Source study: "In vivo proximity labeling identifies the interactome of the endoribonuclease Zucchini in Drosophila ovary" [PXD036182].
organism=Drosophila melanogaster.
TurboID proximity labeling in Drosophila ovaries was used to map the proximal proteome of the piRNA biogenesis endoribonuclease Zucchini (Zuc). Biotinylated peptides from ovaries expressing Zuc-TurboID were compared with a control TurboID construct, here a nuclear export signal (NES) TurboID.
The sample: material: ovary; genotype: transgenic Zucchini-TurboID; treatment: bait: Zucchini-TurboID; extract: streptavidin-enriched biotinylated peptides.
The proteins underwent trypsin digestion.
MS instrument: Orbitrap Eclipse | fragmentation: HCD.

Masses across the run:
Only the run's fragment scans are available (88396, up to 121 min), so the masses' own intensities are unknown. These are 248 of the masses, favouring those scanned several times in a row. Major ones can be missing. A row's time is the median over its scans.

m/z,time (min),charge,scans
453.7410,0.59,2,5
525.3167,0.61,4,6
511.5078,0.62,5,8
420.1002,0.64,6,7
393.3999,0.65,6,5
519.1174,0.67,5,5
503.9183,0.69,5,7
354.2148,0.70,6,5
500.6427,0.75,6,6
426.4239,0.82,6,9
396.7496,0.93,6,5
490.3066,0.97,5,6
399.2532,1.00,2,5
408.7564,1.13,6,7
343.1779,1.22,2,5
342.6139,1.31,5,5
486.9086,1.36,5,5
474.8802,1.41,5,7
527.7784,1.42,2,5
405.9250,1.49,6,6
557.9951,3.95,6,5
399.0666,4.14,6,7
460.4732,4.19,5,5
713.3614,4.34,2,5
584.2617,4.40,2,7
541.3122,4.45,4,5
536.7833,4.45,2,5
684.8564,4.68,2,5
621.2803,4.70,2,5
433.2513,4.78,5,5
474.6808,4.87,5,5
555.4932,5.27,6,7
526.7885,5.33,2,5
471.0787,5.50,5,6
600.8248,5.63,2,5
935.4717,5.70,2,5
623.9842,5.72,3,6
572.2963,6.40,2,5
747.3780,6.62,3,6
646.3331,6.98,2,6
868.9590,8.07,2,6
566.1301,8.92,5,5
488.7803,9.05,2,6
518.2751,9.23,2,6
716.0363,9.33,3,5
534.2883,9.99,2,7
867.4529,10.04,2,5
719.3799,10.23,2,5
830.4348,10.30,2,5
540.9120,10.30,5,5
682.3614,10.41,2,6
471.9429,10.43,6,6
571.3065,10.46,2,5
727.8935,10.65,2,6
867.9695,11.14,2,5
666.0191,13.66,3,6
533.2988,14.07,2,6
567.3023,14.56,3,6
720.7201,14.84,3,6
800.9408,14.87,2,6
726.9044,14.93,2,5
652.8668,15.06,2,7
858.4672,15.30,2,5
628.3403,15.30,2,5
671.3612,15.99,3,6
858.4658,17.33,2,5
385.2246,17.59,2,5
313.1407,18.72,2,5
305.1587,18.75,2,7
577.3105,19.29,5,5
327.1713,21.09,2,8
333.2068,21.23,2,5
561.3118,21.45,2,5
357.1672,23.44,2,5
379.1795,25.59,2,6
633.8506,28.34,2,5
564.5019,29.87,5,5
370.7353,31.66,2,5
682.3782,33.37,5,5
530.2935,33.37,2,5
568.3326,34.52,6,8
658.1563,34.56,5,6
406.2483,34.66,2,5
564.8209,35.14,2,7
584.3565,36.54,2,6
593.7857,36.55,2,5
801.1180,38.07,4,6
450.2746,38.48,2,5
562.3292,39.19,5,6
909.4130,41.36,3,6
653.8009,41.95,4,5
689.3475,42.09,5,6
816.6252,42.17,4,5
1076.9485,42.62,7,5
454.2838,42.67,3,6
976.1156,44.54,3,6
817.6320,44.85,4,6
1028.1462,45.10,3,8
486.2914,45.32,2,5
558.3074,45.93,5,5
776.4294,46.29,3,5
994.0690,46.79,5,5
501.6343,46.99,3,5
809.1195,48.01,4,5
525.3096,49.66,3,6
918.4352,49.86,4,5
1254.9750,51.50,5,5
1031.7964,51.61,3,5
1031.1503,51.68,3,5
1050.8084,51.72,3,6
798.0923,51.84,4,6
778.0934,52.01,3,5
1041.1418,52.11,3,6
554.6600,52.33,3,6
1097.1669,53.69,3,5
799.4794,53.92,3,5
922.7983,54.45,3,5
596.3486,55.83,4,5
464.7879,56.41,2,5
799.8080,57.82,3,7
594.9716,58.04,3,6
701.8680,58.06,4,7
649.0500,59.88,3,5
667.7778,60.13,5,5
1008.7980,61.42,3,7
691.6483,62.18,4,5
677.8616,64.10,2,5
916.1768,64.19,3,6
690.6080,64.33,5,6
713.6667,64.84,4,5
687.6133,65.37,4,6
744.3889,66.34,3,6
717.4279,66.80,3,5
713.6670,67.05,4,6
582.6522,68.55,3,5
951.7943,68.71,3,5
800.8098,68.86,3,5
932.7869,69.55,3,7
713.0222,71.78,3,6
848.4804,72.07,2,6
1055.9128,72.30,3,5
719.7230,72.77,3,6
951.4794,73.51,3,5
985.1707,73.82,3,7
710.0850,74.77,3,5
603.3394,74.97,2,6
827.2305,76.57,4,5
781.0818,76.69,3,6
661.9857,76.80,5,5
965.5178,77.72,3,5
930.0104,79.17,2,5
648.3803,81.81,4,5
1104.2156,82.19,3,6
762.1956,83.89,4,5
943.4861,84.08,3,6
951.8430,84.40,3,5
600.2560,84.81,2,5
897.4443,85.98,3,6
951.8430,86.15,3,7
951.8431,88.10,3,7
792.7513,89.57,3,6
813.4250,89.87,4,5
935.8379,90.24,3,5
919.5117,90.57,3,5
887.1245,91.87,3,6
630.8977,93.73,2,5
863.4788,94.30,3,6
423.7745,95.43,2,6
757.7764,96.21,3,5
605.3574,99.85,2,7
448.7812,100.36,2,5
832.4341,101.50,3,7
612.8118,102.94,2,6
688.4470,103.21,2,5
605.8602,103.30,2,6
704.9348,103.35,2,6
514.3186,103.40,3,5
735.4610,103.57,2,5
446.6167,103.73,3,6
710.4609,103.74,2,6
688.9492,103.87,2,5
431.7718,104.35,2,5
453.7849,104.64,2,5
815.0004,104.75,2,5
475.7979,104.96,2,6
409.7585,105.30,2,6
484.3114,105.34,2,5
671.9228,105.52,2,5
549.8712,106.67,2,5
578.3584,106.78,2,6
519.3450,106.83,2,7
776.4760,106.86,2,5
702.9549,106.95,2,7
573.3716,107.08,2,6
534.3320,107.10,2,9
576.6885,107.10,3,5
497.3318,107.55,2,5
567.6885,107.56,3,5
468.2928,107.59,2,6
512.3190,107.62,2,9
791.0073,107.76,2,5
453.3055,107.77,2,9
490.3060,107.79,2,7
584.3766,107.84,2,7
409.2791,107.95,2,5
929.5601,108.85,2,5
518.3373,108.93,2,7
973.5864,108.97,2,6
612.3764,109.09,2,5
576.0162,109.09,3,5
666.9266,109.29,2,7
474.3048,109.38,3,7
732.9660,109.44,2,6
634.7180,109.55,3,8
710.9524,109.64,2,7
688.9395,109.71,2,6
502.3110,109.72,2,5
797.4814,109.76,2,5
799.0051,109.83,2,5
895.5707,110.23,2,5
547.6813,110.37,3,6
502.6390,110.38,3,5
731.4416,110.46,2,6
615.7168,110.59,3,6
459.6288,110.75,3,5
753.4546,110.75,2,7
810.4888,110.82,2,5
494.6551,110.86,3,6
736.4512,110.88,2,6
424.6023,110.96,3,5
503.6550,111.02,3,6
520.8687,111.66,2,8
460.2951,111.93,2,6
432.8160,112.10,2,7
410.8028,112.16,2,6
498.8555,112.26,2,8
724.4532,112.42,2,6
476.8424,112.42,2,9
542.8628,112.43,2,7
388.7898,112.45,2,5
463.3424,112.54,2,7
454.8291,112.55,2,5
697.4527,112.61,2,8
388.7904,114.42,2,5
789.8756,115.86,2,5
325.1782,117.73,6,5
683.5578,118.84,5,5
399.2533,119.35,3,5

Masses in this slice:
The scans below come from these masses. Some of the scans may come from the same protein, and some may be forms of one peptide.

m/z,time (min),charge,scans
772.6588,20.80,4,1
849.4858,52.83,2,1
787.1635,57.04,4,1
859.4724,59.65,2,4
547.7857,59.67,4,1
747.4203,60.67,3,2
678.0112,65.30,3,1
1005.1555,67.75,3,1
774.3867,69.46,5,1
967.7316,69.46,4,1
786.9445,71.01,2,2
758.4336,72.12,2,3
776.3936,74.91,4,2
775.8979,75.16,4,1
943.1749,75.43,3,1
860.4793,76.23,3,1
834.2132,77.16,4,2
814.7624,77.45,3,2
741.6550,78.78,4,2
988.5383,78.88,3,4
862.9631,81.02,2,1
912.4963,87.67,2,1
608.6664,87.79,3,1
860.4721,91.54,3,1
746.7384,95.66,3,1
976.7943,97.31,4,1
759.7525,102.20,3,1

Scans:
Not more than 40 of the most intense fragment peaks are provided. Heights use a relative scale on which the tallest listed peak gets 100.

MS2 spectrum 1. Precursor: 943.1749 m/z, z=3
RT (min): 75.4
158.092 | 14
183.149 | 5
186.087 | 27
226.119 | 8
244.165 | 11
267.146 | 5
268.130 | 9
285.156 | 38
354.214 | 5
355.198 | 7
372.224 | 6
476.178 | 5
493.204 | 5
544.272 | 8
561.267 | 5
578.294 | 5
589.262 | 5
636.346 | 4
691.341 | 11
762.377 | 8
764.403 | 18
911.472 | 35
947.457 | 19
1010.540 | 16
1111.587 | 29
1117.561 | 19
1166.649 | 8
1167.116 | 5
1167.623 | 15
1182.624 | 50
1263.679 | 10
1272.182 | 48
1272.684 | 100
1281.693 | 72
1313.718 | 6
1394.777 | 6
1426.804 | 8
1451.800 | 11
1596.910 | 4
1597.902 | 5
Annotation: a2 = 158.092, b2 = 186.087, y2 = 244.165, b3-18 = 267.146, b3-17 = 268.130, b3 = 285.156, y3-18 = 354.214, y3-17 = 355.198, y3 = 372.224, y5 = 544.272, y6 = 691.341, y7 = 762.377, y9 = 947.457, y11 = 1117.561, y23^2 = 1167.116, b13-17 = 1263.679, y25^2 = 1272.182, y25^2 isotope = 1272.684
Possible peptides:
#1 NAVPLSESVGRIGGIFIGIGQAFGDQPK [90%]
Source protein: Sorting nexin (SH3PX1, Q9NCC3)
Another precursor seems to contribute: SSFNGIVATVFGATGFVGR, charge 2, m/z 943.99; its peaks: b5 = 493.204, y6 = 636.346, y8 = 764.403, y9 = 911.472, y10 = 1010.540, y11 = 1111.587, y12 = 1182.624, y13 = 1281.693, y14 = 1394.777, y15 = 1451.800

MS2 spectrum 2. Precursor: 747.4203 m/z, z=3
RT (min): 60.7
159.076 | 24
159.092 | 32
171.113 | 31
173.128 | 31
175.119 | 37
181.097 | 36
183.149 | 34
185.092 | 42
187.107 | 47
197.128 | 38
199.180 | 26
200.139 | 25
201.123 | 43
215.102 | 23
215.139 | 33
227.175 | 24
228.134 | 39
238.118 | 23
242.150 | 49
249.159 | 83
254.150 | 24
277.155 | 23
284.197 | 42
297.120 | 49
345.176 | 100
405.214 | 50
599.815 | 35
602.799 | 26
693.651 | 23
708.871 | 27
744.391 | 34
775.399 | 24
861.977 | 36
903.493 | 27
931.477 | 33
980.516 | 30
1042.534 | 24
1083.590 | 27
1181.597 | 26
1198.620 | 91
Annotation: a2 = 249.159, b2 = 277.155, internal-LGL = 284.197, b3 = 405.214, y10^2 = 599.815, y15^2 = 861.977, y10-17 = 1181.597, y10 = 1198.620
Possible peptides:
#1 YIQLGLILQPEHAYQVLNK [60%]
#2 anything else [40%]
Source protein: Nucleolar protein 6 (Mat89Ba, Q8IH00), if the peptide is right

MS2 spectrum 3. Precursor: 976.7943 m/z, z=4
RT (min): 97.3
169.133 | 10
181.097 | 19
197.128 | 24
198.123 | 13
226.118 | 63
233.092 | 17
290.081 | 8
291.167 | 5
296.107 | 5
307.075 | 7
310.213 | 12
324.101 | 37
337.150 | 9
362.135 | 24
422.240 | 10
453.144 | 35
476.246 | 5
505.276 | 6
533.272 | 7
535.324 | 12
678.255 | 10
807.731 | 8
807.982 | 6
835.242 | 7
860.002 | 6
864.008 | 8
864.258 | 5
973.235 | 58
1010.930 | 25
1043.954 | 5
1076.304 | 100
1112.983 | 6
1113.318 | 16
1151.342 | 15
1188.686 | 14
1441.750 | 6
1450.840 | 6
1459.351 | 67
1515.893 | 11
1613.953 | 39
Annotation: internal-PV-28 = 169.133, internal-PV = 197.128, internal-PQ-28 = 198.123, internal-PQ = 226.118, internal-C(cam)E = 290.081, y3 = 291.167, a2 = 296.107, internal-PVL = 310.213, b2 = 324.101, internal-PQPV = 422.240, b3 = 453.144, y5 = 476.246, internal-PQPVL = 535.324, b5 = 678.255, y27^3 = 973.235, y28^3 = 1010.930, y29^3 = 1043.954, y30^3 = 1076.304, y32^3 = 1151.342, y27-17^2 = 1450.840, y27^2 = 1459.351, y28^2 = 1515.893, y30^2 = 1613.953
Possible peptides:
#1 YC(cam)EPQPVLPQALLVENRILASSIQRVVIQLGQSGK [60%]
#2 anything else [40%]
Source protein: Nucleolar protein 6 (Mat89Ba, Q8IH00), if the peptide is right

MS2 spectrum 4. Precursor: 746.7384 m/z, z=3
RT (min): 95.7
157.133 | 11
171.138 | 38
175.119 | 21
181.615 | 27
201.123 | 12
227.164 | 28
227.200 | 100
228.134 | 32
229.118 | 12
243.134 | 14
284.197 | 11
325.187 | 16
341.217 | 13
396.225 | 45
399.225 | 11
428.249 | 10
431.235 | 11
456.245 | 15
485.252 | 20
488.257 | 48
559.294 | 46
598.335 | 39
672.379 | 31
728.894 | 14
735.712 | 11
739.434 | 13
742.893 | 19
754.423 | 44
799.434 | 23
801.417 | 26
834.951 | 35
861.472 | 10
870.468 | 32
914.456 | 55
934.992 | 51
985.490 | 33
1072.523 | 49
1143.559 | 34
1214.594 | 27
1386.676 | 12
Annotation: y1 = 175.119, b3 = 228.134, internal-GLI = 284.197, b4 = 341.217, internal-GLID = 399.225, a5 = 428.249, b5 = 456.245, y3 = 485.252, y4 = 598.335, b8 = 739.434, y6 = 754.423, y7 = 914.456, y8 = 985.490, y9 = 1072.523, y10 = 1143.559, y11 = 1214.594, y13 = 1386.676
Possible peptides:
#1 GGLIDIVALTAAASAC(cam)GVLFYR [99%]
Source protein: GH02075p (Tspo, Q9VPR1)

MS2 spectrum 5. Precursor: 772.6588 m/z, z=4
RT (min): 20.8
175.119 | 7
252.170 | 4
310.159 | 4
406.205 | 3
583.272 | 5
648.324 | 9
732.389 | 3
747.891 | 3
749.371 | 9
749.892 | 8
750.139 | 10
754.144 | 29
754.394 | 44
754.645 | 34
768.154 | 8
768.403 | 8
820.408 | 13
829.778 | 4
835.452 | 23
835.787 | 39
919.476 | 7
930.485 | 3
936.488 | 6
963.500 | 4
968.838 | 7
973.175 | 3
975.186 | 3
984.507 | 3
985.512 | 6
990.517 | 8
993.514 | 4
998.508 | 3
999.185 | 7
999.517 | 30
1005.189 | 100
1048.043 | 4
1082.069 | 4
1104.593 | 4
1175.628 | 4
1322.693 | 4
Annotation: nothing assigned
Possible peptides: no peptide assigned

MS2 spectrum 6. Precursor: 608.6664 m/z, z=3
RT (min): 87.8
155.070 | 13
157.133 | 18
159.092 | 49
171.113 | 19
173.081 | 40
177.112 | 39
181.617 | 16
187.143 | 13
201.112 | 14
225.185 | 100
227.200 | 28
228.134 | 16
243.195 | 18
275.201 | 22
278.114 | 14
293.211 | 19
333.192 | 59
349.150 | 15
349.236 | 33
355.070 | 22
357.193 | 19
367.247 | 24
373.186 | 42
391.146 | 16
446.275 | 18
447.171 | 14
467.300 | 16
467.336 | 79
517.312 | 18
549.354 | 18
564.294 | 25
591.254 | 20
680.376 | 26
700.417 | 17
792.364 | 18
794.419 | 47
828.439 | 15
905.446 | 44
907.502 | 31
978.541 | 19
Annotation: immonium W = 159.092, b2 = 171.113, y2 = 333.192, internal-NYA = 349.150, b3 = 357.193, y3 = 446.275, y4 = 517.312, y5 = 680.376, y6 = 794.419, b8-18 = 828.439, y7 = 907.502, y8 = 978.541
Possible peptides:
#1 VAWLGFATALNYAIWK [99%]
Source protein: GH02075p (Tspo, Q9VPR1)

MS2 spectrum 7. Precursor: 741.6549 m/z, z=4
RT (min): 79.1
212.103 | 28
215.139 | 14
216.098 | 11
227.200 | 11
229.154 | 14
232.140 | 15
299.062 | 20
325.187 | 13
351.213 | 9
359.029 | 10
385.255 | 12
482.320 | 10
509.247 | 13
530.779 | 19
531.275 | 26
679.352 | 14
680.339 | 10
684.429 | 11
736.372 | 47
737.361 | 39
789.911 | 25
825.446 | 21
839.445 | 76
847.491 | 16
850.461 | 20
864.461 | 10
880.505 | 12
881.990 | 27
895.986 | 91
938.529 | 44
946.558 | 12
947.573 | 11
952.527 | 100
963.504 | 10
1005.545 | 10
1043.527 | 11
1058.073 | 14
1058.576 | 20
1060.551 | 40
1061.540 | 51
Annotation: internal-PN = 212.103, y2 = 232.140, internal-LPN = 325.187, y4 = 509.247, y10^2 = 530.779, y6 = 679.352, y7 = 736.372, b15^2 = 789.911, b16^2 = 839.445, b17^2 = 895.986, b18^2 = 952.527, y9 = 963.504, y10-17 = 1043.527, b20^2 = 1058.073, b20^2 isotope = 1058.576, y10 = 1060.551
Possible peptides:
#1 (ac)-ADRPC(cam)AGNILRIAGAVILPNLGGIYNGR [90%]
Source protein: GH02075p (Tspo, Q9VPR1)

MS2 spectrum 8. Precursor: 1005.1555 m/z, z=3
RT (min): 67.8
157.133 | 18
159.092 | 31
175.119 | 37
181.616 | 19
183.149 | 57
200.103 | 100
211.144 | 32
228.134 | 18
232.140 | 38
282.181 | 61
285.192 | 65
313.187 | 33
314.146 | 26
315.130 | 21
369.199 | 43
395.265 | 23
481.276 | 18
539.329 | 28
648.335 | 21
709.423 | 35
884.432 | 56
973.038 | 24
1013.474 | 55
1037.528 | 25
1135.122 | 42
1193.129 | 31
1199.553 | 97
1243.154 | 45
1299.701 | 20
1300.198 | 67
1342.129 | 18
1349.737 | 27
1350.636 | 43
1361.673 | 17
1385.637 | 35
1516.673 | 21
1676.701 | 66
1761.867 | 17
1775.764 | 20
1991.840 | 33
Annotation: immonium W = 159.092, y1 = 175.119, internal-IP-28 = 183.149, b3 = 200.103, internal-IP = 211.144, y2 = 232.140, internal-AIP = 282.181, a4 = 285.192, b4 = 313.187, y3 = 369.199, internal-AIPI = 395.265, y8 = 884.432, y9 = 1013.474, y10 = 1199.553, y23-17^2 = 1342.129, y23^2 = 1350.636, y11 = 1385.637, y12 = 1516.673, y13 = 1676.701, y14 = 1775.764, y16 = 1991.840
Possible peptides:
#1 AGAIPIALTNVSEVC(cam)MWWESNNTVHGR picked at isotope +1 [99%]
Source protein: LD05247p (Dmel\CG8839, Q7K2E1)

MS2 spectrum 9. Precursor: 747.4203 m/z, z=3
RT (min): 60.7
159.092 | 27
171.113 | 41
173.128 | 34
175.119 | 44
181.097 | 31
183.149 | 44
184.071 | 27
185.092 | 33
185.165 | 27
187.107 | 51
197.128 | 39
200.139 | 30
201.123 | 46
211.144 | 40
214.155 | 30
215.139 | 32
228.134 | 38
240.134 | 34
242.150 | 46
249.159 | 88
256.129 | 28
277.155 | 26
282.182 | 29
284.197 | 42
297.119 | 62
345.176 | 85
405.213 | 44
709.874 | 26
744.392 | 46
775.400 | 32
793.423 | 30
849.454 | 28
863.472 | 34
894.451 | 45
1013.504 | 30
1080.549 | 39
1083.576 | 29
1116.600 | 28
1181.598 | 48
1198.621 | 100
Annotation: a2 = 249.159, b2 = 277.155, internal-LGL = 284.197, b3 = 405.213, y9-18 = 1083.576, y10-17 = 1181.598, y10 = 1198.621
Possible peptides:
#1 YIQLGLILQPEHAYQVLNK [60%]
#2 anything else [40%]
Source protein: Nucleolar protein 6 (Mat89Ba, Q8IH00), if the peptide is right

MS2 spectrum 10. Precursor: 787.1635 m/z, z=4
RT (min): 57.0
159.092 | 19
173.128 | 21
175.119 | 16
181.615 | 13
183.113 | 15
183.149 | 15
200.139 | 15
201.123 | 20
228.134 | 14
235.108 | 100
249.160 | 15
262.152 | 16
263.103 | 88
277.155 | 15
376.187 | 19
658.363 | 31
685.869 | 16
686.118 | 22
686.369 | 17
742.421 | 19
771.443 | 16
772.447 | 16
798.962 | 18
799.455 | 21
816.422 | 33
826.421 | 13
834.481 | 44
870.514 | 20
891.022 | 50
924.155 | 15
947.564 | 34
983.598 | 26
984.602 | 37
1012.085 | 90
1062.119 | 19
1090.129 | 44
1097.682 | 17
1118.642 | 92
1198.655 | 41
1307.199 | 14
Annotation: internal-LS-28 = 173.128, y1 = 175.119, internal-LS-18 = 183.113, internal-LN-28 = 200.139, internal-LS = 201.123, internal-LN = 228.134, a2 = 235.108, y2 = 262.152, b2 = 263.103, b3 = 376.187, y13^2 = 742.421, y14^2 = 798.962, y7 = 816.422, y15^2 = 834.481, y16^2 = 891.022, y26^3 = 924.155, y17^2 = 947.564, y18^2 = 1012.085, y20^2 = 1090.129, y21^2 = 1118.642, y22^2 = 1198.655
Possible peptides:
#1 DFLSADTC(cam)GGVELLALNGRIKVPNTLESR [99%]
Source protein: V-type proton ATPase subunit E (Vha26, P54611)
Another precursor seems to contribute: YIAQIIVLGAQAVGR, charge 2, m/z 786.47; its peaks: b2 = 277.155, y7 = 658.363, y8 = 771.443, y9 = 870.514, y10 = 983.598

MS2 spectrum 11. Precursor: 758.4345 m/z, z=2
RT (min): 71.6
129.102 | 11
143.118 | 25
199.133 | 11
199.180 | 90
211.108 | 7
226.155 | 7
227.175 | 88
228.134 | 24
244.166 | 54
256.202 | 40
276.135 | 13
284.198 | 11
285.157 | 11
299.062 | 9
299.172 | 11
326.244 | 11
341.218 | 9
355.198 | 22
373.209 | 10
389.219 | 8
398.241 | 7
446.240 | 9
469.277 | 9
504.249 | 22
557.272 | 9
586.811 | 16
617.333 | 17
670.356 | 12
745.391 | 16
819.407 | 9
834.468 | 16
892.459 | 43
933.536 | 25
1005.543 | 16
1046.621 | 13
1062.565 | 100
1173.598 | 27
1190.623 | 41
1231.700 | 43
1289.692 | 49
Annotation: y1-18 = 129.102, a2 = 199.180, y2-18 = 226.155, b2 = 227.175, internal-VQ = 228.134, y2 = 244.166, internal-FQ = 276.135, internal-VQG = 285.157, internal-QGL = 299.172, b3 = 326.244, internal-IVQ = 341.218, y3-18 = 355.198, y3 = 373.209, internal-LFQ = 389.219, internal-IVQG = 398.241, internal-QGLF = 446.240, y4 = 504.249, y10-18^2 = 586.811, y5 = 617.333, y6 = 745.391, y7 = 892.459, y8 = 1005.543, y9 = 1062.565, y10-17 = 1173.598, y10 = 1190.623, y11 = 1289.692
Possible peptides:
#1 LIVQGLFQIMEPK [99%]
Source protein: V-type proton ATPase subunit E (Vha26, P54611)

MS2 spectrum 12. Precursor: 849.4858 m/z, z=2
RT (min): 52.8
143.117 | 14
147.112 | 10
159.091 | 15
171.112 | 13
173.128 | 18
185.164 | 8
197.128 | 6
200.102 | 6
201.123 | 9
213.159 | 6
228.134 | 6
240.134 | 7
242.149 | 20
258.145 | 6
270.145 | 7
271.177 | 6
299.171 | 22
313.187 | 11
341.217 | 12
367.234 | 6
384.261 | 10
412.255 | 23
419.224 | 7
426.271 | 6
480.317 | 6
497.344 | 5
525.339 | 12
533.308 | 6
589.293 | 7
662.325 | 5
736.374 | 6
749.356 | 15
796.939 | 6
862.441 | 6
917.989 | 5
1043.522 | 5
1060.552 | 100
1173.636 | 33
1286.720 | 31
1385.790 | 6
Annotation: internal-AV-28 = 143.117, internal-AV = 171.112, internal-VI-28 = 185.164, internal-AGA = 200.102, internal-VI = 213.159, internal-NL = 228.134, b3 = 242.149, internal-AGAV = 299.171, b4 = 313.187, internal-GAVI = 341.217, a5 = 384.261, b5 = 412.255, a6 = 497.344, b6 = 525.339, y6-17 = 662.325, y7 = 736.374, y10-17 = 1043.522, y10 = 1060.552, y11 = 1173.636, y12 = 1286.720, y13 = 1385.790
Possible peptides:
#1 IAGAVILPNLGGIYNGR [90%]
Source protein: GH02075p (Tspo, Q9VPR1)

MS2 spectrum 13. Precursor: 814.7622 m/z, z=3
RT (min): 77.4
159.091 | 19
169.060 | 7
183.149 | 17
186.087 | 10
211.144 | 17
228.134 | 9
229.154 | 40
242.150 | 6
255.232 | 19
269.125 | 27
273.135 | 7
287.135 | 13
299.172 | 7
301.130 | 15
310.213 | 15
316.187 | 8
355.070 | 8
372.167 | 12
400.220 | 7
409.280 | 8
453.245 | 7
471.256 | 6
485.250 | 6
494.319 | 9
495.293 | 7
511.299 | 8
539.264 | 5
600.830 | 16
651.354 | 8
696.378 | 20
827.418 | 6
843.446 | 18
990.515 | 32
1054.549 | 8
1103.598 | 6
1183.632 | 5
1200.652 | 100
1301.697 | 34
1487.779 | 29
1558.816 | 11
Annotation: immonium W = 159.091, internal-PI-28 = 183.149, internal-GQ = 186.087, internal-PI = 211.144, internal-LN = 228.134, internal-QL = 242.150, b3-18 = 269.125, internal-NW-28 = 273.135, b3 = 287.135, internal-ALN = 299.172, internal-NW = 301.130, internal-NWA = 372.167, b4 = 400.220, b5-18 = 453.245, b5 = 471.256, internal-ALNW = 485.250, y4 = 511.299, y10^2 = 600.830, y11^2 = 651.354, y6 = 696.378, y7 = 843.446, y8 = 990.515, y9 = 1103.598, y10-17 = 1183.632, y10 = 1200.652, y11 = 1301.697, y12 = 1487.779, y13 = 1558.816
Possible peptides:
#1 GTQLALNWAWTPIFFGQHNIK [98%]
Source protein: GH02075p (Tspo, Q9VPR1)

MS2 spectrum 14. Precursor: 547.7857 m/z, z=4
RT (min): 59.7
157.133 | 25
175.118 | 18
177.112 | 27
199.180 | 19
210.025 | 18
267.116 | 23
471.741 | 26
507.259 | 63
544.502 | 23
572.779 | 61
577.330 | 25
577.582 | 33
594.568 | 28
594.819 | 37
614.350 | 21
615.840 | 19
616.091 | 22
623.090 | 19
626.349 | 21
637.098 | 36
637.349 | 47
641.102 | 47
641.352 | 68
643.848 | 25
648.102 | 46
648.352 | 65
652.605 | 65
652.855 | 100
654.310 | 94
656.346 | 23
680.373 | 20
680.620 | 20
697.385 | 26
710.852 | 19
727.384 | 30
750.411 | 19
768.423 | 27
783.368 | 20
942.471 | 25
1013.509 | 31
Annotation: y1 = 175.118, y8^2 = 471.741, y9^2 = 507.259, y10^2 = 572.779, b7 = 626.349, y11^2 = 654.310, y5 = 656.346, b8 = 697.385, y12^2 = 710.852, y6 = 727.384, b9-18 = 750.411, b9 = 768.423, y8 = 942.471, y9 = 1013.509
Possible peptides:
#1 SPISVAAAAIYMASQASEHKR [99%]
Source protein: Transcription initiation factor IIB (TfIIB, P29052)

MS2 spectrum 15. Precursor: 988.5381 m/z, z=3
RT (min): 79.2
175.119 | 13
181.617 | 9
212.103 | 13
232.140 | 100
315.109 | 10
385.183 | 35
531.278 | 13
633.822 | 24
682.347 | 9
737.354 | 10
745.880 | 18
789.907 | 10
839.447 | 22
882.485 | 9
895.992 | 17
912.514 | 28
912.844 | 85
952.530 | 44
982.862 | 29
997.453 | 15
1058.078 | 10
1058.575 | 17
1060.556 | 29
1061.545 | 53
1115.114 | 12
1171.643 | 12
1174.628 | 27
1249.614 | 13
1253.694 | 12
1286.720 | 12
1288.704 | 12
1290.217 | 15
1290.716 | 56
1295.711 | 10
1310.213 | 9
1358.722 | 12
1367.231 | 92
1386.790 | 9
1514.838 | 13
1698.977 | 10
The same neutral mass as scan 7, at another charge and at about the same time. Recurring here: scan 7's b15^2, b16^2, b17^2, b18^2, b20^2, y2 and y10.
Annotation: y1 = 175.119, internal-PN = 212.103, y2 = 232.140, b3 = 385.183, b11^2 = 633.822, b14-17^2 = 745.880, b15^2 = 789.907, b16^2 = 839.447, b17^2 = 895.992, y26^3 = 912.514, y26^3 isotope = 912.844, b18^2 = 952.530, parent-17^3 = 982.862, b9 = 997.453, b20^2 = 1058.078, b20^2 isotope = 1058.575, y10 = 1060.556, b23^2 = 1171.643, b11-17 = 1249.614, y12 = 1286.720, y25^2 = 1290.217
Possible peptides:
#1 (ac)-ADRPC(cam)AGNILRIAGAVILPNLGGIYNGR [90%]
Source protein: GH02075p (Tspo, Q9VPR1)

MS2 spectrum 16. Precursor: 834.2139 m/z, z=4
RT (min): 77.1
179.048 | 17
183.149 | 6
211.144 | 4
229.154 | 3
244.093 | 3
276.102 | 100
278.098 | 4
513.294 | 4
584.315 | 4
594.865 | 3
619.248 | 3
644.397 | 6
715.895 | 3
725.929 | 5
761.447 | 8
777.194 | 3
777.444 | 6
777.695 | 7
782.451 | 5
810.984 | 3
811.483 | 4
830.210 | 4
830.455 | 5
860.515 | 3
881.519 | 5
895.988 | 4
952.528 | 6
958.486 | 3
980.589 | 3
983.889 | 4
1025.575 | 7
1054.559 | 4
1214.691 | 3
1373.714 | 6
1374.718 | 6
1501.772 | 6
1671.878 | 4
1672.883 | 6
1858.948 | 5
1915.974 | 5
Compared with scan 7, this peptide measures about 370.24 Da heavier. The peaks in common include scan 7's b17^2 and b18^2. Moved by the same mass, divided by the ion's charge: scan 7's y10^2 to 715.895 (y13^2 here).
Annotation: y13^2 = 715.895, y29^4 = 777.194, y29^4 isotope = 777.444, y29^4 2nd isotope = 777.695, b16-18^2 = 830.455, b17^2 = 895.988, b18^2 = 952.528, y28^3 = 983.889
Possible peptides:
#1 (ac)-ADRPC(cam)AGNILRIAGAVILPNLGGIYNGRLTR [60%]
#2 anything else [40%]
Source protein: GH02075p (Tspo, Q9VPR1), if the peptide is right

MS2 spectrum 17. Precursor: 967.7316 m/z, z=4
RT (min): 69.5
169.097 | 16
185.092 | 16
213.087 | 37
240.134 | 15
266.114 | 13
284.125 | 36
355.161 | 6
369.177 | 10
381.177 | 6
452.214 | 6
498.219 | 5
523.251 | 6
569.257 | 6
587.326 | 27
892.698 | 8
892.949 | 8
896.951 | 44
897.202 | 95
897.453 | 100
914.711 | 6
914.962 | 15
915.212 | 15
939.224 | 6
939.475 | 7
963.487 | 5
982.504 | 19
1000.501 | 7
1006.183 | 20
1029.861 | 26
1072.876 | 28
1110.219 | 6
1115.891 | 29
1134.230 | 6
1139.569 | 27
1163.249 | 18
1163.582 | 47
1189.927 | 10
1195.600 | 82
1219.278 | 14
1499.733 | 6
Annotation: internal-PA = 169.097, a2 = 185.092, b2 = 213.087, internal-APA = 240.134, b3-18 = 266.114, b3 = 284.125, internal-PAAE = 369.177, b4 = 381.177, b5 = 452.214, internal-PAAEE = 498.219, b6 = 523.251, internal-PAAEEA = 569.257, y5 = 587.326, y32^4 = 896.951, y32^4 isotope = 897.202, y32^4 2nd isotope = 897.453, y33^4 = 914.711, y33^4 isotope = 914.962, y33^4 2nd isotope = 915.212, y25^3 = 982.504, y26^3 = 1006.183, y27^3 = 1029.861, y28^3 = 1072.876, y29^3 = 1115.891, y30^3 = 1139.569, y31^3 = 1163.249, y31^3 isotope = 1163.582, y32^3 = 1195.600, y33^3 = 1219.278
Possible peptides:
#1 DPAPAAEEAAGGFTKQERAIIRQVEYYFGDANLNR [90%]
Source protein: La protein homolog (La, P40796)

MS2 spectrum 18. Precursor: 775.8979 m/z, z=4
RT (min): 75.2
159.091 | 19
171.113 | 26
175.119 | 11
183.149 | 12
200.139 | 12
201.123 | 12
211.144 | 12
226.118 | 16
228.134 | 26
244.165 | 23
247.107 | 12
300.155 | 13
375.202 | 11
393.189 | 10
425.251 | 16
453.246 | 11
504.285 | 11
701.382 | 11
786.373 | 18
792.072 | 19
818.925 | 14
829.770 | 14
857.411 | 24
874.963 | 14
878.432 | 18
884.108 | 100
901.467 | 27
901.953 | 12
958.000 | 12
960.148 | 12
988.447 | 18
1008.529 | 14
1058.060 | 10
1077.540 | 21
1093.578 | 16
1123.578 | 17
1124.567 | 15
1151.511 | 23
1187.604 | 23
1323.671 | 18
Annotation: b2 = 171.113, b3 = 300.155, y7 = 786.373, y8 = 857.411, y9 = 988.447, y10 = 1151.511
Possible peptides:
#1 AVEMDIVPGRSPISVAAAAIYMASQASEHK picked at isotope +1 [60%]
#2 anything else [40%]
Source protein: Transcription initiation factor IIB (TfIIB, P29052), if the peptide is right

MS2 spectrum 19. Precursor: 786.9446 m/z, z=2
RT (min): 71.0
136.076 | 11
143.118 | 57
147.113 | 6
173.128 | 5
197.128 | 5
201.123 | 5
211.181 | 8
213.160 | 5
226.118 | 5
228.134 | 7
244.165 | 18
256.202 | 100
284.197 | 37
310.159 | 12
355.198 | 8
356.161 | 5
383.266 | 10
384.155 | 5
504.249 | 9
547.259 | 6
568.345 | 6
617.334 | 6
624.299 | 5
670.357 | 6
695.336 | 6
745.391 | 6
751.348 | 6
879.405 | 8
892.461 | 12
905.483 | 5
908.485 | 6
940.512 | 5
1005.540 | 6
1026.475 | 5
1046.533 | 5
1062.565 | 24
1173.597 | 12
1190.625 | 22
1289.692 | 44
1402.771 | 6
Against scan 11, this peptide measures about 57.02 Da heavier. Shared peaks include scan 11's y4, y5, y6, y7, y8, y9, y10 and y11. Moved by the same mass: that scan's b2 to 284.197, b3 to 383.266.
Annotation: a1 = 143.118, y1 = 147.113, internal-IV = 213.160, internal-VQ = 228.134, y2 = 244.165, a2 = 256.202, b2 = 284.197, y3-18 = 355.198, b3 = 383.266, y4 = 504.249, b5 = 568.345, y5 = 617.334, y6 = 745.391, y7 = 892.461, y8 = 1005.540, y9 = 1062.565, y10-17 = 1173.597, y10 = 1190.625, y11 = 1289.692, y12 = 1402.771
Possible peptides:
#1 (cam)-LIVQGLFQIMEPK [75%]
#2 anything else [25%]
Source protein: V-type proton ATPase subunit E (Vha26, P54611), if the peptide is right

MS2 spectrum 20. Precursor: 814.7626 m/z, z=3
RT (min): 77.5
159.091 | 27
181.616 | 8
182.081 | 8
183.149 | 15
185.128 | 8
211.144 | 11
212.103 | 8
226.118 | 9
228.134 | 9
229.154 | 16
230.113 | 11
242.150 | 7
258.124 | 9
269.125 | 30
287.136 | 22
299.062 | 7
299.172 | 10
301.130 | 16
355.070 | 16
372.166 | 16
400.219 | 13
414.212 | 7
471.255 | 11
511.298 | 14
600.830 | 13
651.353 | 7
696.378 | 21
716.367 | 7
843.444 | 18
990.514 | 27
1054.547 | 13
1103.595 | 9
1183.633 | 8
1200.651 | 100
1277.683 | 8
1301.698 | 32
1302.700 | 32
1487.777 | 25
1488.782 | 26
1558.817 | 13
The same precursor as scan 13 and at about the same time. Recurring here: that scan's y8, y9, y10, y10^2, y11, y11^2, y12 and y13.
Annotation: immonium W = 159.091, internal-PI-28 = 183.149, internal-LA = 185.128, internal-PI = 211.144, internal-TQ-18 = 212.103, internal-LN = 228.134, internal-TQ = 230.113, internal-QL = 242.150, internal-WA = 258.124, b3-18 = 269.125, b3 = 287.136, internal-ALN = 299.172, internal-NW = 301.130, internal-NWA = 372.166, b4 = 400.219, internal-LNW = 414.212, b5 = 471.255, y4 = 511.298, y10^2 = 600.830, y11^2 = 651.353, y6 = 696.378, y7 = 843.444, y8 = 990.514, y9 = 1103.595, y10-17 = 1183.633, y10 = 1200.651, y11 = 1301.698, y11 isotope = 1302.700, y12 = 1487.777, y12 isotope = 1488.782, y13 = 1558.817
Possible peptides:
#1 GTQLALNWAWTPIFFGQHNIK [99%]
Source protein: GH02075p (Tspo, Q9VPR1)

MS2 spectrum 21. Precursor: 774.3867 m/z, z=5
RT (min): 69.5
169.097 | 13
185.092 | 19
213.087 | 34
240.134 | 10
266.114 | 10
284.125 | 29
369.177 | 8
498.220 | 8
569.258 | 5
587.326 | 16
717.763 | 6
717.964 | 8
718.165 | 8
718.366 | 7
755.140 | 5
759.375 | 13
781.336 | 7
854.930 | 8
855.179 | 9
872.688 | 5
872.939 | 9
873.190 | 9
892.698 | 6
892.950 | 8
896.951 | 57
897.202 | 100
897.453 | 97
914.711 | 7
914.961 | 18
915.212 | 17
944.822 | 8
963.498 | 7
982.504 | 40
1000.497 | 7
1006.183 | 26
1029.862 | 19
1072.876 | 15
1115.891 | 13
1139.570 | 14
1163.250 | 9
The same neutral mass as scan 17, in a different charge state and at about the same time. The peaks in common include scan 17's y5, y25^3, y26^3, y27^3, y28^3, y29^3, y30^3 and y31^3.
Annotation: a2 = 185.092, b2 = 213.087, internal-APA = 240.134, b3-18 = 266.114, b3 = 284.125, internal-PAAE = 369.177, internal-PAAEE = 498.220, internal-PAAEEA = 569.258, y5 = 587.326, y32^5 = 717.763, y32^5 isotope = 717.964, y32^5 2nd isotope = 718.165, y32^5 3rd isotope = 718.366, y7 = 759.375, b8 = 781.336, y24^3 = 963.498, y25^3 = 982.504, y26^3 = 1006.183, y27^3 = 1029.862, y28^3 = 1072.876, y29^3 = 1115.891, y30^3 = 1139.570, y31^3 = 1163.250
Possible peptides:
#1 DPAPAAEEAAGGFTKQERAIIRQVEYYFGDANLNR [90%]
Source protein: La protein homolog (La, P40796)

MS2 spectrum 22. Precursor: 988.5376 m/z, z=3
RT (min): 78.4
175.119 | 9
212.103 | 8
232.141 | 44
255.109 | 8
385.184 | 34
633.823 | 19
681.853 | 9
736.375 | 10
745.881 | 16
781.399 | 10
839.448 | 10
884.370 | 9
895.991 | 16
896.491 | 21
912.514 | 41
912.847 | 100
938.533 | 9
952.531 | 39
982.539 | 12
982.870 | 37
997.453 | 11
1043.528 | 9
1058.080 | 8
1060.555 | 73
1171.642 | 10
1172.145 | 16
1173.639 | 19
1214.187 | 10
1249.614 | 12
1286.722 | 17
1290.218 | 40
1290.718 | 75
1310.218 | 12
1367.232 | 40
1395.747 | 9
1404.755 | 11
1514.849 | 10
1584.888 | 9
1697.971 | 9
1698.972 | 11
The same neutral mass as scan 7, in a different charge state. Recurring here: scan 7's b16^2, b17^2, b18^2, b20^2, y2, y7 and y10.
Annotation: y1 = 175.119, internal-PN = 212.103, y2 = 232.141, b3 = 385.184, b11^2 = 633.823, b12-17^2 = 681.853, y7 = 736.375, b14-17^2 = 745.881, b15-17^2 = 781.399, b16^2 = 839.448, b8 = 884.370, b17^2 = 895.991, b17^2 isotope = 896.491, y26^3 = 912.514, y26^3 isotope = 912.847, b18^2 = 952.531, parent-18^3 = 982.539, parent-17^3 = 982.870, b9 = 997.453, y10-17 = 1043.528, b20^2 = 1058.080, y10 = 1060.555, b23^2 = 1171.642, b23^2 isotope = 1172.145, y11 = 1173.639, b11-17 = 1249.614, y12 = 1286.722, y25^2 = 1290.218, y25^2 isotope = 1290.718, y16 = 1584.888, y17 = 1697.971, y17 isotope = 1698.972
Possible peptides:
#1 (ac)-ADRPC(cam)AGNILRIAGAVILPNLGGIYNGR [90%]
Source protein: GH02075p (Tspo, Q9VPR1)

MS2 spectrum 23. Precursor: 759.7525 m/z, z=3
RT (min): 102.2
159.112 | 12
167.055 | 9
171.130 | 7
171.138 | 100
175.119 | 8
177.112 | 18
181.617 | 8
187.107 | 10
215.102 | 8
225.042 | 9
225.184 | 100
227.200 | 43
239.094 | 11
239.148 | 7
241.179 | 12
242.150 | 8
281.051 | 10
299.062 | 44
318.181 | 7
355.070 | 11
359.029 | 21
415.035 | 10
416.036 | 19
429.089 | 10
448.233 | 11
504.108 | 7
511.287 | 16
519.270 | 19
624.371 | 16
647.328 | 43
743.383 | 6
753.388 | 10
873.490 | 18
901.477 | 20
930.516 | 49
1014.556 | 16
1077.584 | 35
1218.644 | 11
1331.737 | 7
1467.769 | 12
Annotation: a2 = 159.112, y1 = 175.119, b2 = 187.107, internal-AIG = 242.150, internal-IFG = 318.181, y3 = 448.233, internal-PLTQA = 511.287, y4 = 519.270, internal-PLTQAI = 624.371, y5 = 647.328, y6-17 = 743.383, y7 = 873.490, y8 = 930.516, y9 = 1077.584, y13 = 1467.769
Possible peptides:
#1 SVPLTQAIGGYIFGILQAC(cam)IR [90%]
Source protein: LD05247p (Dmel\CG8839, Q7K2E1)

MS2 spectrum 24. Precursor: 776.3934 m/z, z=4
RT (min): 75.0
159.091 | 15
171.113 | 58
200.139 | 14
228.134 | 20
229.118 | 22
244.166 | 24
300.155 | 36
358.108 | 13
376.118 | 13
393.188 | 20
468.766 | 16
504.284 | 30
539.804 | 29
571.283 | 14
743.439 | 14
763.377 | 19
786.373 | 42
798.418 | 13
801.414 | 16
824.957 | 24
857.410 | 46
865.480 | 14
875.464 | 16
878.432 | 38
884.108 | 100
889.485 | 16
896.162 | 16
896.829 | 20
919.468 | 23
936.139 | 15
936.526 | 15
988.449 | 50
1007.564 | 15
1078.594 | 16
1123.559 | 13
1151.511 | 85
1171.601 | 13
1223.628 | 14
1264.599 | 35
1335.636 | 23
Annotation: b2 = 171.113, b3 = 300.155, internal-EMD-18 = 358.108, internal-EMD = 376.118, y5 = 571.283, y7 = 786.373, y8 = 857.410, y9 = 988.449, y10 = 1151.511, y23^2 = 1171.601, y11 = 1264.599, y12 = 1335.636
Possible peptides:
#1 AVEMDIVPGRSPISVAAAAIYMASQASEHK picked at isotope +3 [90%]
Source protein: Transcription initiation factor IIB (TfIIB, P29052)

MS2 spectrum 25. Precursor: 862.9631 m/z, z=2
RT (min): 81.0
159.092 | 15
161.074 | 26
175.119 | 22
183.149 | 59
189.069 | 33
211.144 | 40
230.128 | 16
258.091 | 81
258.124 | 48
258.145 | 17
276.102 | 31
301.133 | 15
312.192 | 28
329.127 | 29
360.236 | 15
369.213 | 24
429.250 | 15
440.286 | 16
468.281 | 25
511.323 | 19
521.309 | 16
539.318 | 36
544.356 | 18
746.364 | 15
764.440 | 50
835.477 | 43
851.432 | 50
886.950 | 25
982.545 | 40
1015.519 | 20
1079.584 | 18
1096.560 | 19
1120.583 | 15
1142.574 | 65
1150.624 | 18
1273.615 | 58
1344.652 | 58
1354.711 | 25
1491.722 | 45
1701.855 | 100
Annotation: immonium W = 159.092, a2 = 230.128, b2 = 258.124, y3-17 = 429.250, y9 = 1079.584, y10 = 1150.624, y12 = 1354.711
Possible peptides:
#1 AWLGFATALNYAIWK [70%]
#2 anything else [30%]
Source protein: GH02075p (Tspo, Q9VPR1), if the peptide is right

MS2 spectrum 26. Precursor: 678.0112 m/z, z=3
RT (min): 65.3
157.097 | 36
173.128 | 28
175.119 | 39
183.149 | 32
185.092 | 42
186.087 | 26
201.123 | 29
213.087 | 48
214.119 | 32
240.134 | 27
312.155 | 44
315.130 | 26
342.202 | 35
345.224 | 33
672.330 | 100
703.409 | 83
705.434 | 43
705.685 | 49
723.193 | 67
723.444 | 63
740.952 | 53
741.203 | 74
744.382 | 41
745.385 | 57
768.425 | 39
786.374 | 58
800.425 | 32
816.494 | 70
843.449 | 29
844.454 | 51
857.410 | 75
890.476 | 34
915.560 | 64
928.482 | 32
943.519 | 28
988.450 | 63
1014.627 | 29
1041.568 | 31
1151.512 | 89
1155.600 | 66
Against scan 14, the neutral mass is about 156.10 Da lighter. Recurring here: scan 14's b9. Moved by the same mass: scan 14's y8 to 786.374 (y7 here), y9 to 857.410 (y8 here).
Annotation: a2 = 157.097, b2 = 185.092, internal-AAA = 214.119, parent-17^3 = 672.330, b9 = 768.425, y7 = 786.374, y8 = 857.410, y9 = 988.450, y10 = 1151.512
Possible peptides:
#1 SPISVAAAAIYMASQASEHK [90%]
Source protein: Transcription initiation factor IIB (TfIIB, P29052)
Another precursor seems to contribute: IPADGSLFGRYEQTASFFIDKLQKPDDVAR, charge 5, m/z 677.75; its peaks: y1 = 175.119, y3 = 345.224, y7 = 800.425, y8 = 928.482, y9 = 1041.568

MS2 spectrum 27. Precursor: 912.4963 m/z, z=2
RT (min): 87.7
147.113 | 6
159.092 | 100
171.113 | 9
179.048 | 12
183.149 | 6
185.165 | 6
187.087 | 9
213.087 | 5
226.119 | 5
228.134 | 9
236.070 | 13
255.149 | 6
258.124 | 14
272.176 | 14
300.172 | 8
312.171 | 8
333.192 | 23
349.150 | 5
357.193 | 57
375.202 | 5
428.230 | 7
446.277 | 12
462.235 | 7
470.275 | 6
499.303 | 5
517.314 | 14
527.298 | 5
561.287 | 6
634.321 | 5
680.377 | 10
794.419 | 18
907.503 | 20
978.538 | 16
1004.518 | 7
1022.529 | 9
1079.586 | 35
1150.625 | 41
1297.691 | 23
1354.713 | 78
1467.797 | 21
Same neutral mass as scan 6, at another charge and at about the same time. Shared peaks include scan 6's b3, y2, y3, y4, y5, y6, y7 and y8.
Annotation: y1 = 147.113, immonium W = 159.092, b2 = 171.113, internal-LN = 228.134, internal-AW = 258.124, internal-WL-28 = 272.176, internal-WL = 300.172, y2 = 333.192, internal-NYA = 349.150, b3 = 357.193, internal-AWLG = 428.230, y3 = 446.277, internal-ALNY = 462.235, b4 = 470.275, y4-18 = 499.303, y4 = 517.314, b5 = 527.298, y5 = 680.377, y6 = 794.419, y7 = 907.503, y8 = 978.538, y9 = 1079.586, y10 = 1150.625, y11 = 1297.691, y12 = 1354.713, y13 = 1467.797
Possible peptides:
#1 VAWLGFATALNYAIWK [99%]
Source protein: GH02075p (Tspo, Q9VPR1)

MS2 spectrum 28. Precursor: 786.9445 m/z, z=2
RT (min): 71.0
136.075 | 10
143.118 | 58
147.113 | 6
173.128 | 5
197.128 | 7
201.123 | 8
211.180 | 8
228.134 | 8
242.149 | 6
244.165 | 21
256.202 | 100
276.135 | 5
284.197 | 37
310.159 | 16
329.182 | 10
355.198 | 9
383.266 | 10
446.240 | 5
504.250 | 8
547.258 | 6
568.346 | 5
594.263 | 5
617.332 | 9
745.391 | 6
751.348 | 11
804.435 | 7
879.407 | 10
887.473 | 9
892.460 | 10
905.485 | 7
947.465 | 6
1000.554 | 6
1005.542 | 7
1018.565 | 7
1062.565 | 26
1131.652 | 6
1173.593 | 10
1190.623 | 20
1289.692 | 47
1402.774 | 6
Relative to scan 11, the neutral mass is about 57.02 Da heavier. Recurring here: that scan's y4, y5, y6, y7, y8, y9, y10 and y11. Shifted by that mass: scan 11's b2 to 284.197, b3 to 383.266.
Annotation: a1 = 143.118, y1 = 147.113, internal-VQ = 228.134, internal-QI = 242.149, y2 = 244.165, a2 = 256.202, internal-FQ = 276.135, b2 = 284.197, y3-18 = 355.198, b3 = 383.266, internal-QGLF = 446.240, y4 = 504.250, b5 = 568.346, y5 = 617.332, y6 = 745.391, y7 = 892.460, y8 = 1005.542, y9 = 1062.565, y10-17 = 1173.593, y10 = 1190.623, y11 = 1289.692, y12 = 1402.774
Possible peptides:
#1 (cam)-LIVQGLFQIMEPK [75%]
#2 anything else [25%]
Source protein: V-type proton ATPase subunit E (Vha26, P54611), if the peptide is right

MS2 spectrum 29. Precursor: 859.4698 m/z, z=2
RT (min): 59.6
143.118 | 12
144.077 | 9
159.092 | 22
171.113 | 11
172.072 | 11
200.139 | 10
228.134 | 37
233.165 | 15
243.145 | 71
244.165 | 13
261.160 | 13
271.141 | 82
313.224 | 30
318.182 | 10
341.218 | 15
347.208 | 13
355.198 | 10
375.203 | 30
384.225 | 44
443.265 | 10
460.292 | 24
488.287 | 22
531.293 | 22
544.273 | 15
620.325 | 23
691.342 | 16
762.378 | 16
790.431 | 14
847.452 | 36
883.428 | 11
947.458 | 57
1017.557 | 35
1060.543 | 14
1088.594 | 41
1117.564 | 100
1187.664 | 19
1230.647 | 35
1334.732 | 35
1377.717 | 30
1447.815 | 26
Compared with scan 1, this peptide measures about 1109.58 Da lighter. Recurring here: scan 1's y2, y5, y6, y7, y9 and y11.
Annotation: a2 = 143.118, b2 = 171.113, a3 = 200.139, b3 = 228.134, y2 = 244.165, a4 = 313.224, internal-GIF = 318.182, b4 = 341.218, y3-17 = 355.198, internal-GGIF = 375.203, a5 = 460.292, b5 = 488.287, y5 = 544.273, y6 = 691.342, y7 = 762.378, y9 = 947.458, y10 = 1060.543, y11 = 1117.564, y12 = 1230.647, y13 = 1377.717
Possible peptides:
#1 IGGIFIGIGQAFGDQPK [99%]
Source protein: Sorting nexin (SH3PX1, Q9NCC3)

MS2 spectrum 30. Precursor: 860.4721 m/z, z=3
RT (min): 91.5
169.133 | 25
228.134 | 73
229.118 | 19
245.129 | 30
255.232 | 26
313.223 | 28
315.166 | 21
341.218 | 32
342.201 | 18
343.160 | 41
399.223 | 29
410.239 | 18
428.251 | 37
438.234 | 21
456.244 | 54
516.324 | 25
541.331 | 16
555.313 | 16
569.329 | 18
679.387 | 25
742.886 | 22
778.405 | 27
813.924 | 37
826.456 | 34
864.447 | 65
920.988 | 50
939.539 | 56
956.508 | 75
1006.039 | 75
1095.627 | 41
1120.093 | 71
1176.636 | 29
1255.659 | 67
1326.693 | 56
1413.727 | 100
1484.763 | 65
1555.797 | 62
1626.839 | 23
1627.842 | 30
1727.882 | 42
Compared with scan 4, this peptide measures about 341.20 Da heavier. The peaks in common include that scan's b3, b4 and b5. Moved by the same mass: that scan's y1 to 516.324 (y4 here), y3 to 826.456 (y6 here), y4 to 939.539 (y7 here), y7 to 1255.659 (y10 here), y8 to 1326.693 (y11 here).
Annotation: b3 = 228.134, internal-ID = 229.118, a4 = 313.223, internal-TAAA = 315.166, b4 = 341.218, internal-LID = 342.201, internal-GLID = 399.223, a5 = 428.251, b5-18 = 438.234, b5 = 456.244, y4 = 516.324, a6 = 541.331, b6 = 569.329, y5 = 679.387, y13^2 = 742.886, y14^2 = 778.405, y15^2 = 813.924, y6 = 826.456, y16^2 = 864.447, y17^2 = 920.988, y7 = 939.539, y18^2 = 956.508, y19^2 = 1006.039, y21^2 = 1120.093, y22^2 = 1176.636, y10 = 1255.659, y11 = 1326.693, y12 = 1413.727, b16 = 1484.763, y14 = 1555.797, y15 = 1626.839, y15 isotope = 1627.842, y16 = 1727.882
Possible peptides:
#1 GGLIDIVALTAAASAC(cam)GVLFYRVNK [99%]
Source protein: GH02075p (Tspo, Q9VPR1)

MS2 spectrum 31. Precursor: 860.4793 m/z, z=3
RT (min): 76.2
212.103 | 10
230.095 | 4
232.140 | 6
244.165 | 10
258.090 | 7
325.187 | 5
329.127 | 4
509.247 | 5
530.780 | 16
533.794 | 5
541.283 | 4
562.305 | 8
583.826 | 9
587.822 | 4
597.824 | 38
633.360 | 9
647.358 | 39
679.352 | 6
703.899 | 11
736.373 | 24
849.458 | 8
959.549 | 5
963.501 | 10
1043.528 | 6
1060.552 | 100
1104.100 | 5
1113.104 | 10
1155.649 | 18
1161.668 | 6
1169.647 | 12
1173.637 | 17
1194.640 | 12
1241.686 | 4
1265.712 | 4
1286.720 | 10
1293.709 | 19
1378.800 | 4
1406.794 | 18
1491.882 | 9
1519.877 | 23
Against scan 12, the neutral mass is about 881.46 Da heavier. The peaks in common include scan 12's y7, y10, y11 and y12. Moved by the same mass: scan 12's b4 to 1194.640 (b12 here), b5 to 1293.709 (b13 here), b6 to 1406.794 (b14 here).
Annotation: internal-PN = 212.103, a2 = 230.095, y2 = 232.140, b2 = 258.090, internal-LPN = 325.187, b3 = 329.127, y4 = 509.247, y10^2 = 530.780, b10^2 = 533.794, b11^2 = 562.305, b12^2 = 597.824, b13^2 = 647.358, y6 = 679.352, b14^2 = 703.899, y7 = 736.373, y8 = 849.458, y9 = 963.501, y10-17 = 1043.528, y10 = 1060.552, y23^2 = 1161.668, y11 = 1173.637, b12 = 1194.640, y24^2 = 1241.686, a13 = 1265.712, y12 = 1286.720, b13 = 1293.709, a14 = 1378.800, b14 = 1406.794, a15 = 1491.882, b15 = 1519.877
Possible peptides:
#1 PC(cam)AGNILRIAGAVILPNLGGIYNGR [99%]
Source protein: GH02075p (Tspo, Q9VPR1)

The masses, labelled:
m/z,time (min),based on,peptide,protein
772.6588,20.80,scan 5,unlabelled,-
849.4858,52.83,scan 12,IAGAVILPNLGGIYNGR,Tspo
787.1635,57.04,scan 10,DFLSADTC(cam)GGVELLALNGRIKVPNTLESR,Vha26
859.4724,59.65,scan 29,IGGIFIGIGQAFGDQPK,SH3PX1
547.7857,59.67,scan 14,SPISVAAAAIYMASQASEHKR,TfIIB
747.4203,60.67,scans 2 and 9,YIQLGLILQPEHAYQVLNK (uncertain),"Mat89Ba, if the peptide is right"
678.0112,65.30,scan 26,SPISVAAAAIYMASQASEHK,TfIIB
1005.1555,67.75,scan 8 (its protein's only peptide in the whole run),AGAIPIALTNVSEVC(cam)MWWESNNTVHGR picked at isotope +1,LD05247p (Q7K2E1) (rests on one peptide)
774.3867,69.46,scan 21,DPAPAAEEAAGGFTKQERAIIRQVEYYFGDANLNR,La
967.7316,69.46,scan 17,DPAPAAEEAAGGFTKQERAIIRQVEYYFGDANLNR,La
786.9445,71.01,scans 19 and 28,(cam)-LIVQGLFQIMEPK (uncertain),"Vha26, if the peptide is right"
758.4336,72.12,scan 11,LIVQGLFQIMEPK,Vha26
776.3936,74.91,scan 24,AVEMDIVPGRSPISVAAAAIYMASQASEHK picked at isotope +3,TfIIB
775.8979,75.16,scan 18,AVEMDIVPGRSPISVAAAAIYMASQASEHK picked at isotope +1 (uncertain),"TfIIB, if the peptide is right"
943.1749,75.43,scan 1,NAVPLSESVGRIGGIFIGIGQAFGDQPK,SH3PX1
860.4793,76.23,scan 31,PC(cam)AGNILRIAGAVILPNLGGIYNGR,Tspo
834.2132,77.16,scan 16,(ac)-ADRPC(cam)AGNILRIAGAVILPNLGGIYNGRLTR (uncertain),"Tspo, if the peptide is right"
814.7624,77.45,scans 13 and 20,GTQLALNWAWTPIFFGQHNIK,Tspo
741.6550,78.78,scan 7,(ac)-ADRPC(cam)AGNILRIAGAVILPNLGGIYNGR,Tspo
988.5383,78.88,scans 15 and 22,(ac)-ADRPC(cam)AGNILRIAGAVILPNLGGIYNGR,Tspo
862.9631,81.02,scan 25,AWLGFATALNYAIWK (uncertain),"Tspo, if the peptide is right"
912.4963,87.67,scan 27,VAWLGFATALNYAIWK,Tspo
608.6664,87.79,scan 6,VAWLGFATALNYAIWK,Tspo
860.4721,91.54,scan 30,GGLIDIVALTAAASAC(cam)GVLFYRVNK,Tspo
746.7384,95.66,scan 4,GGLIDIVALTAAASAC(cam)GVLFYR,Tspo
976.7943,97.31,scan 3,YC(cam)EPQPVLPQALLVENRILASSIQRVVIQLGQSGK (uncertain),"Mat89Ba, if the peptide is right"
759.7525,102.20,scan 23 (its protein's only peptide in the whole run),SVPLTQAIGGYIFGILQAC(cam)IR,LD05247p (Q7K2E1) (rests on one peptide)

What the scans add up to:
- Scans 1 and 29: 2 peptides of Sorting nexin (SH3PX1, Q9NCC3). These scans cover residues 428-455 of its 565 residues.
- Scans 4, 6, 7, 12, 13, 15, 20, 22, 27, 30 and 31: 7 peptides of GH02075p (Tspo, Q9VPR1). These scans cover residues 2-29, 92-137 and 147-162 of its 185 residues. Scans 16 and 25 may belong here too.
- Scans 8 and 23: 2 peptides of LD05247p (Dmel\CG8839, Q7K2E1). These scans cover residues 4-24 and 163-189 of its 529 residues.
- Scans 10 and 11: 2 peptides of V-type proton ATPase subunit E (Vha26, P54611). These scans cover residues 119-131 and 171-199 of its 226 residues. Scans 19 and 28 may belong here too.
- Scans 14, 24 and 26: 3 peptides of Transcription initiation factor IIB (TfIIB, P29052). These scans cover residues 238-268 of its 315 residues. Scan 18 may belong here too.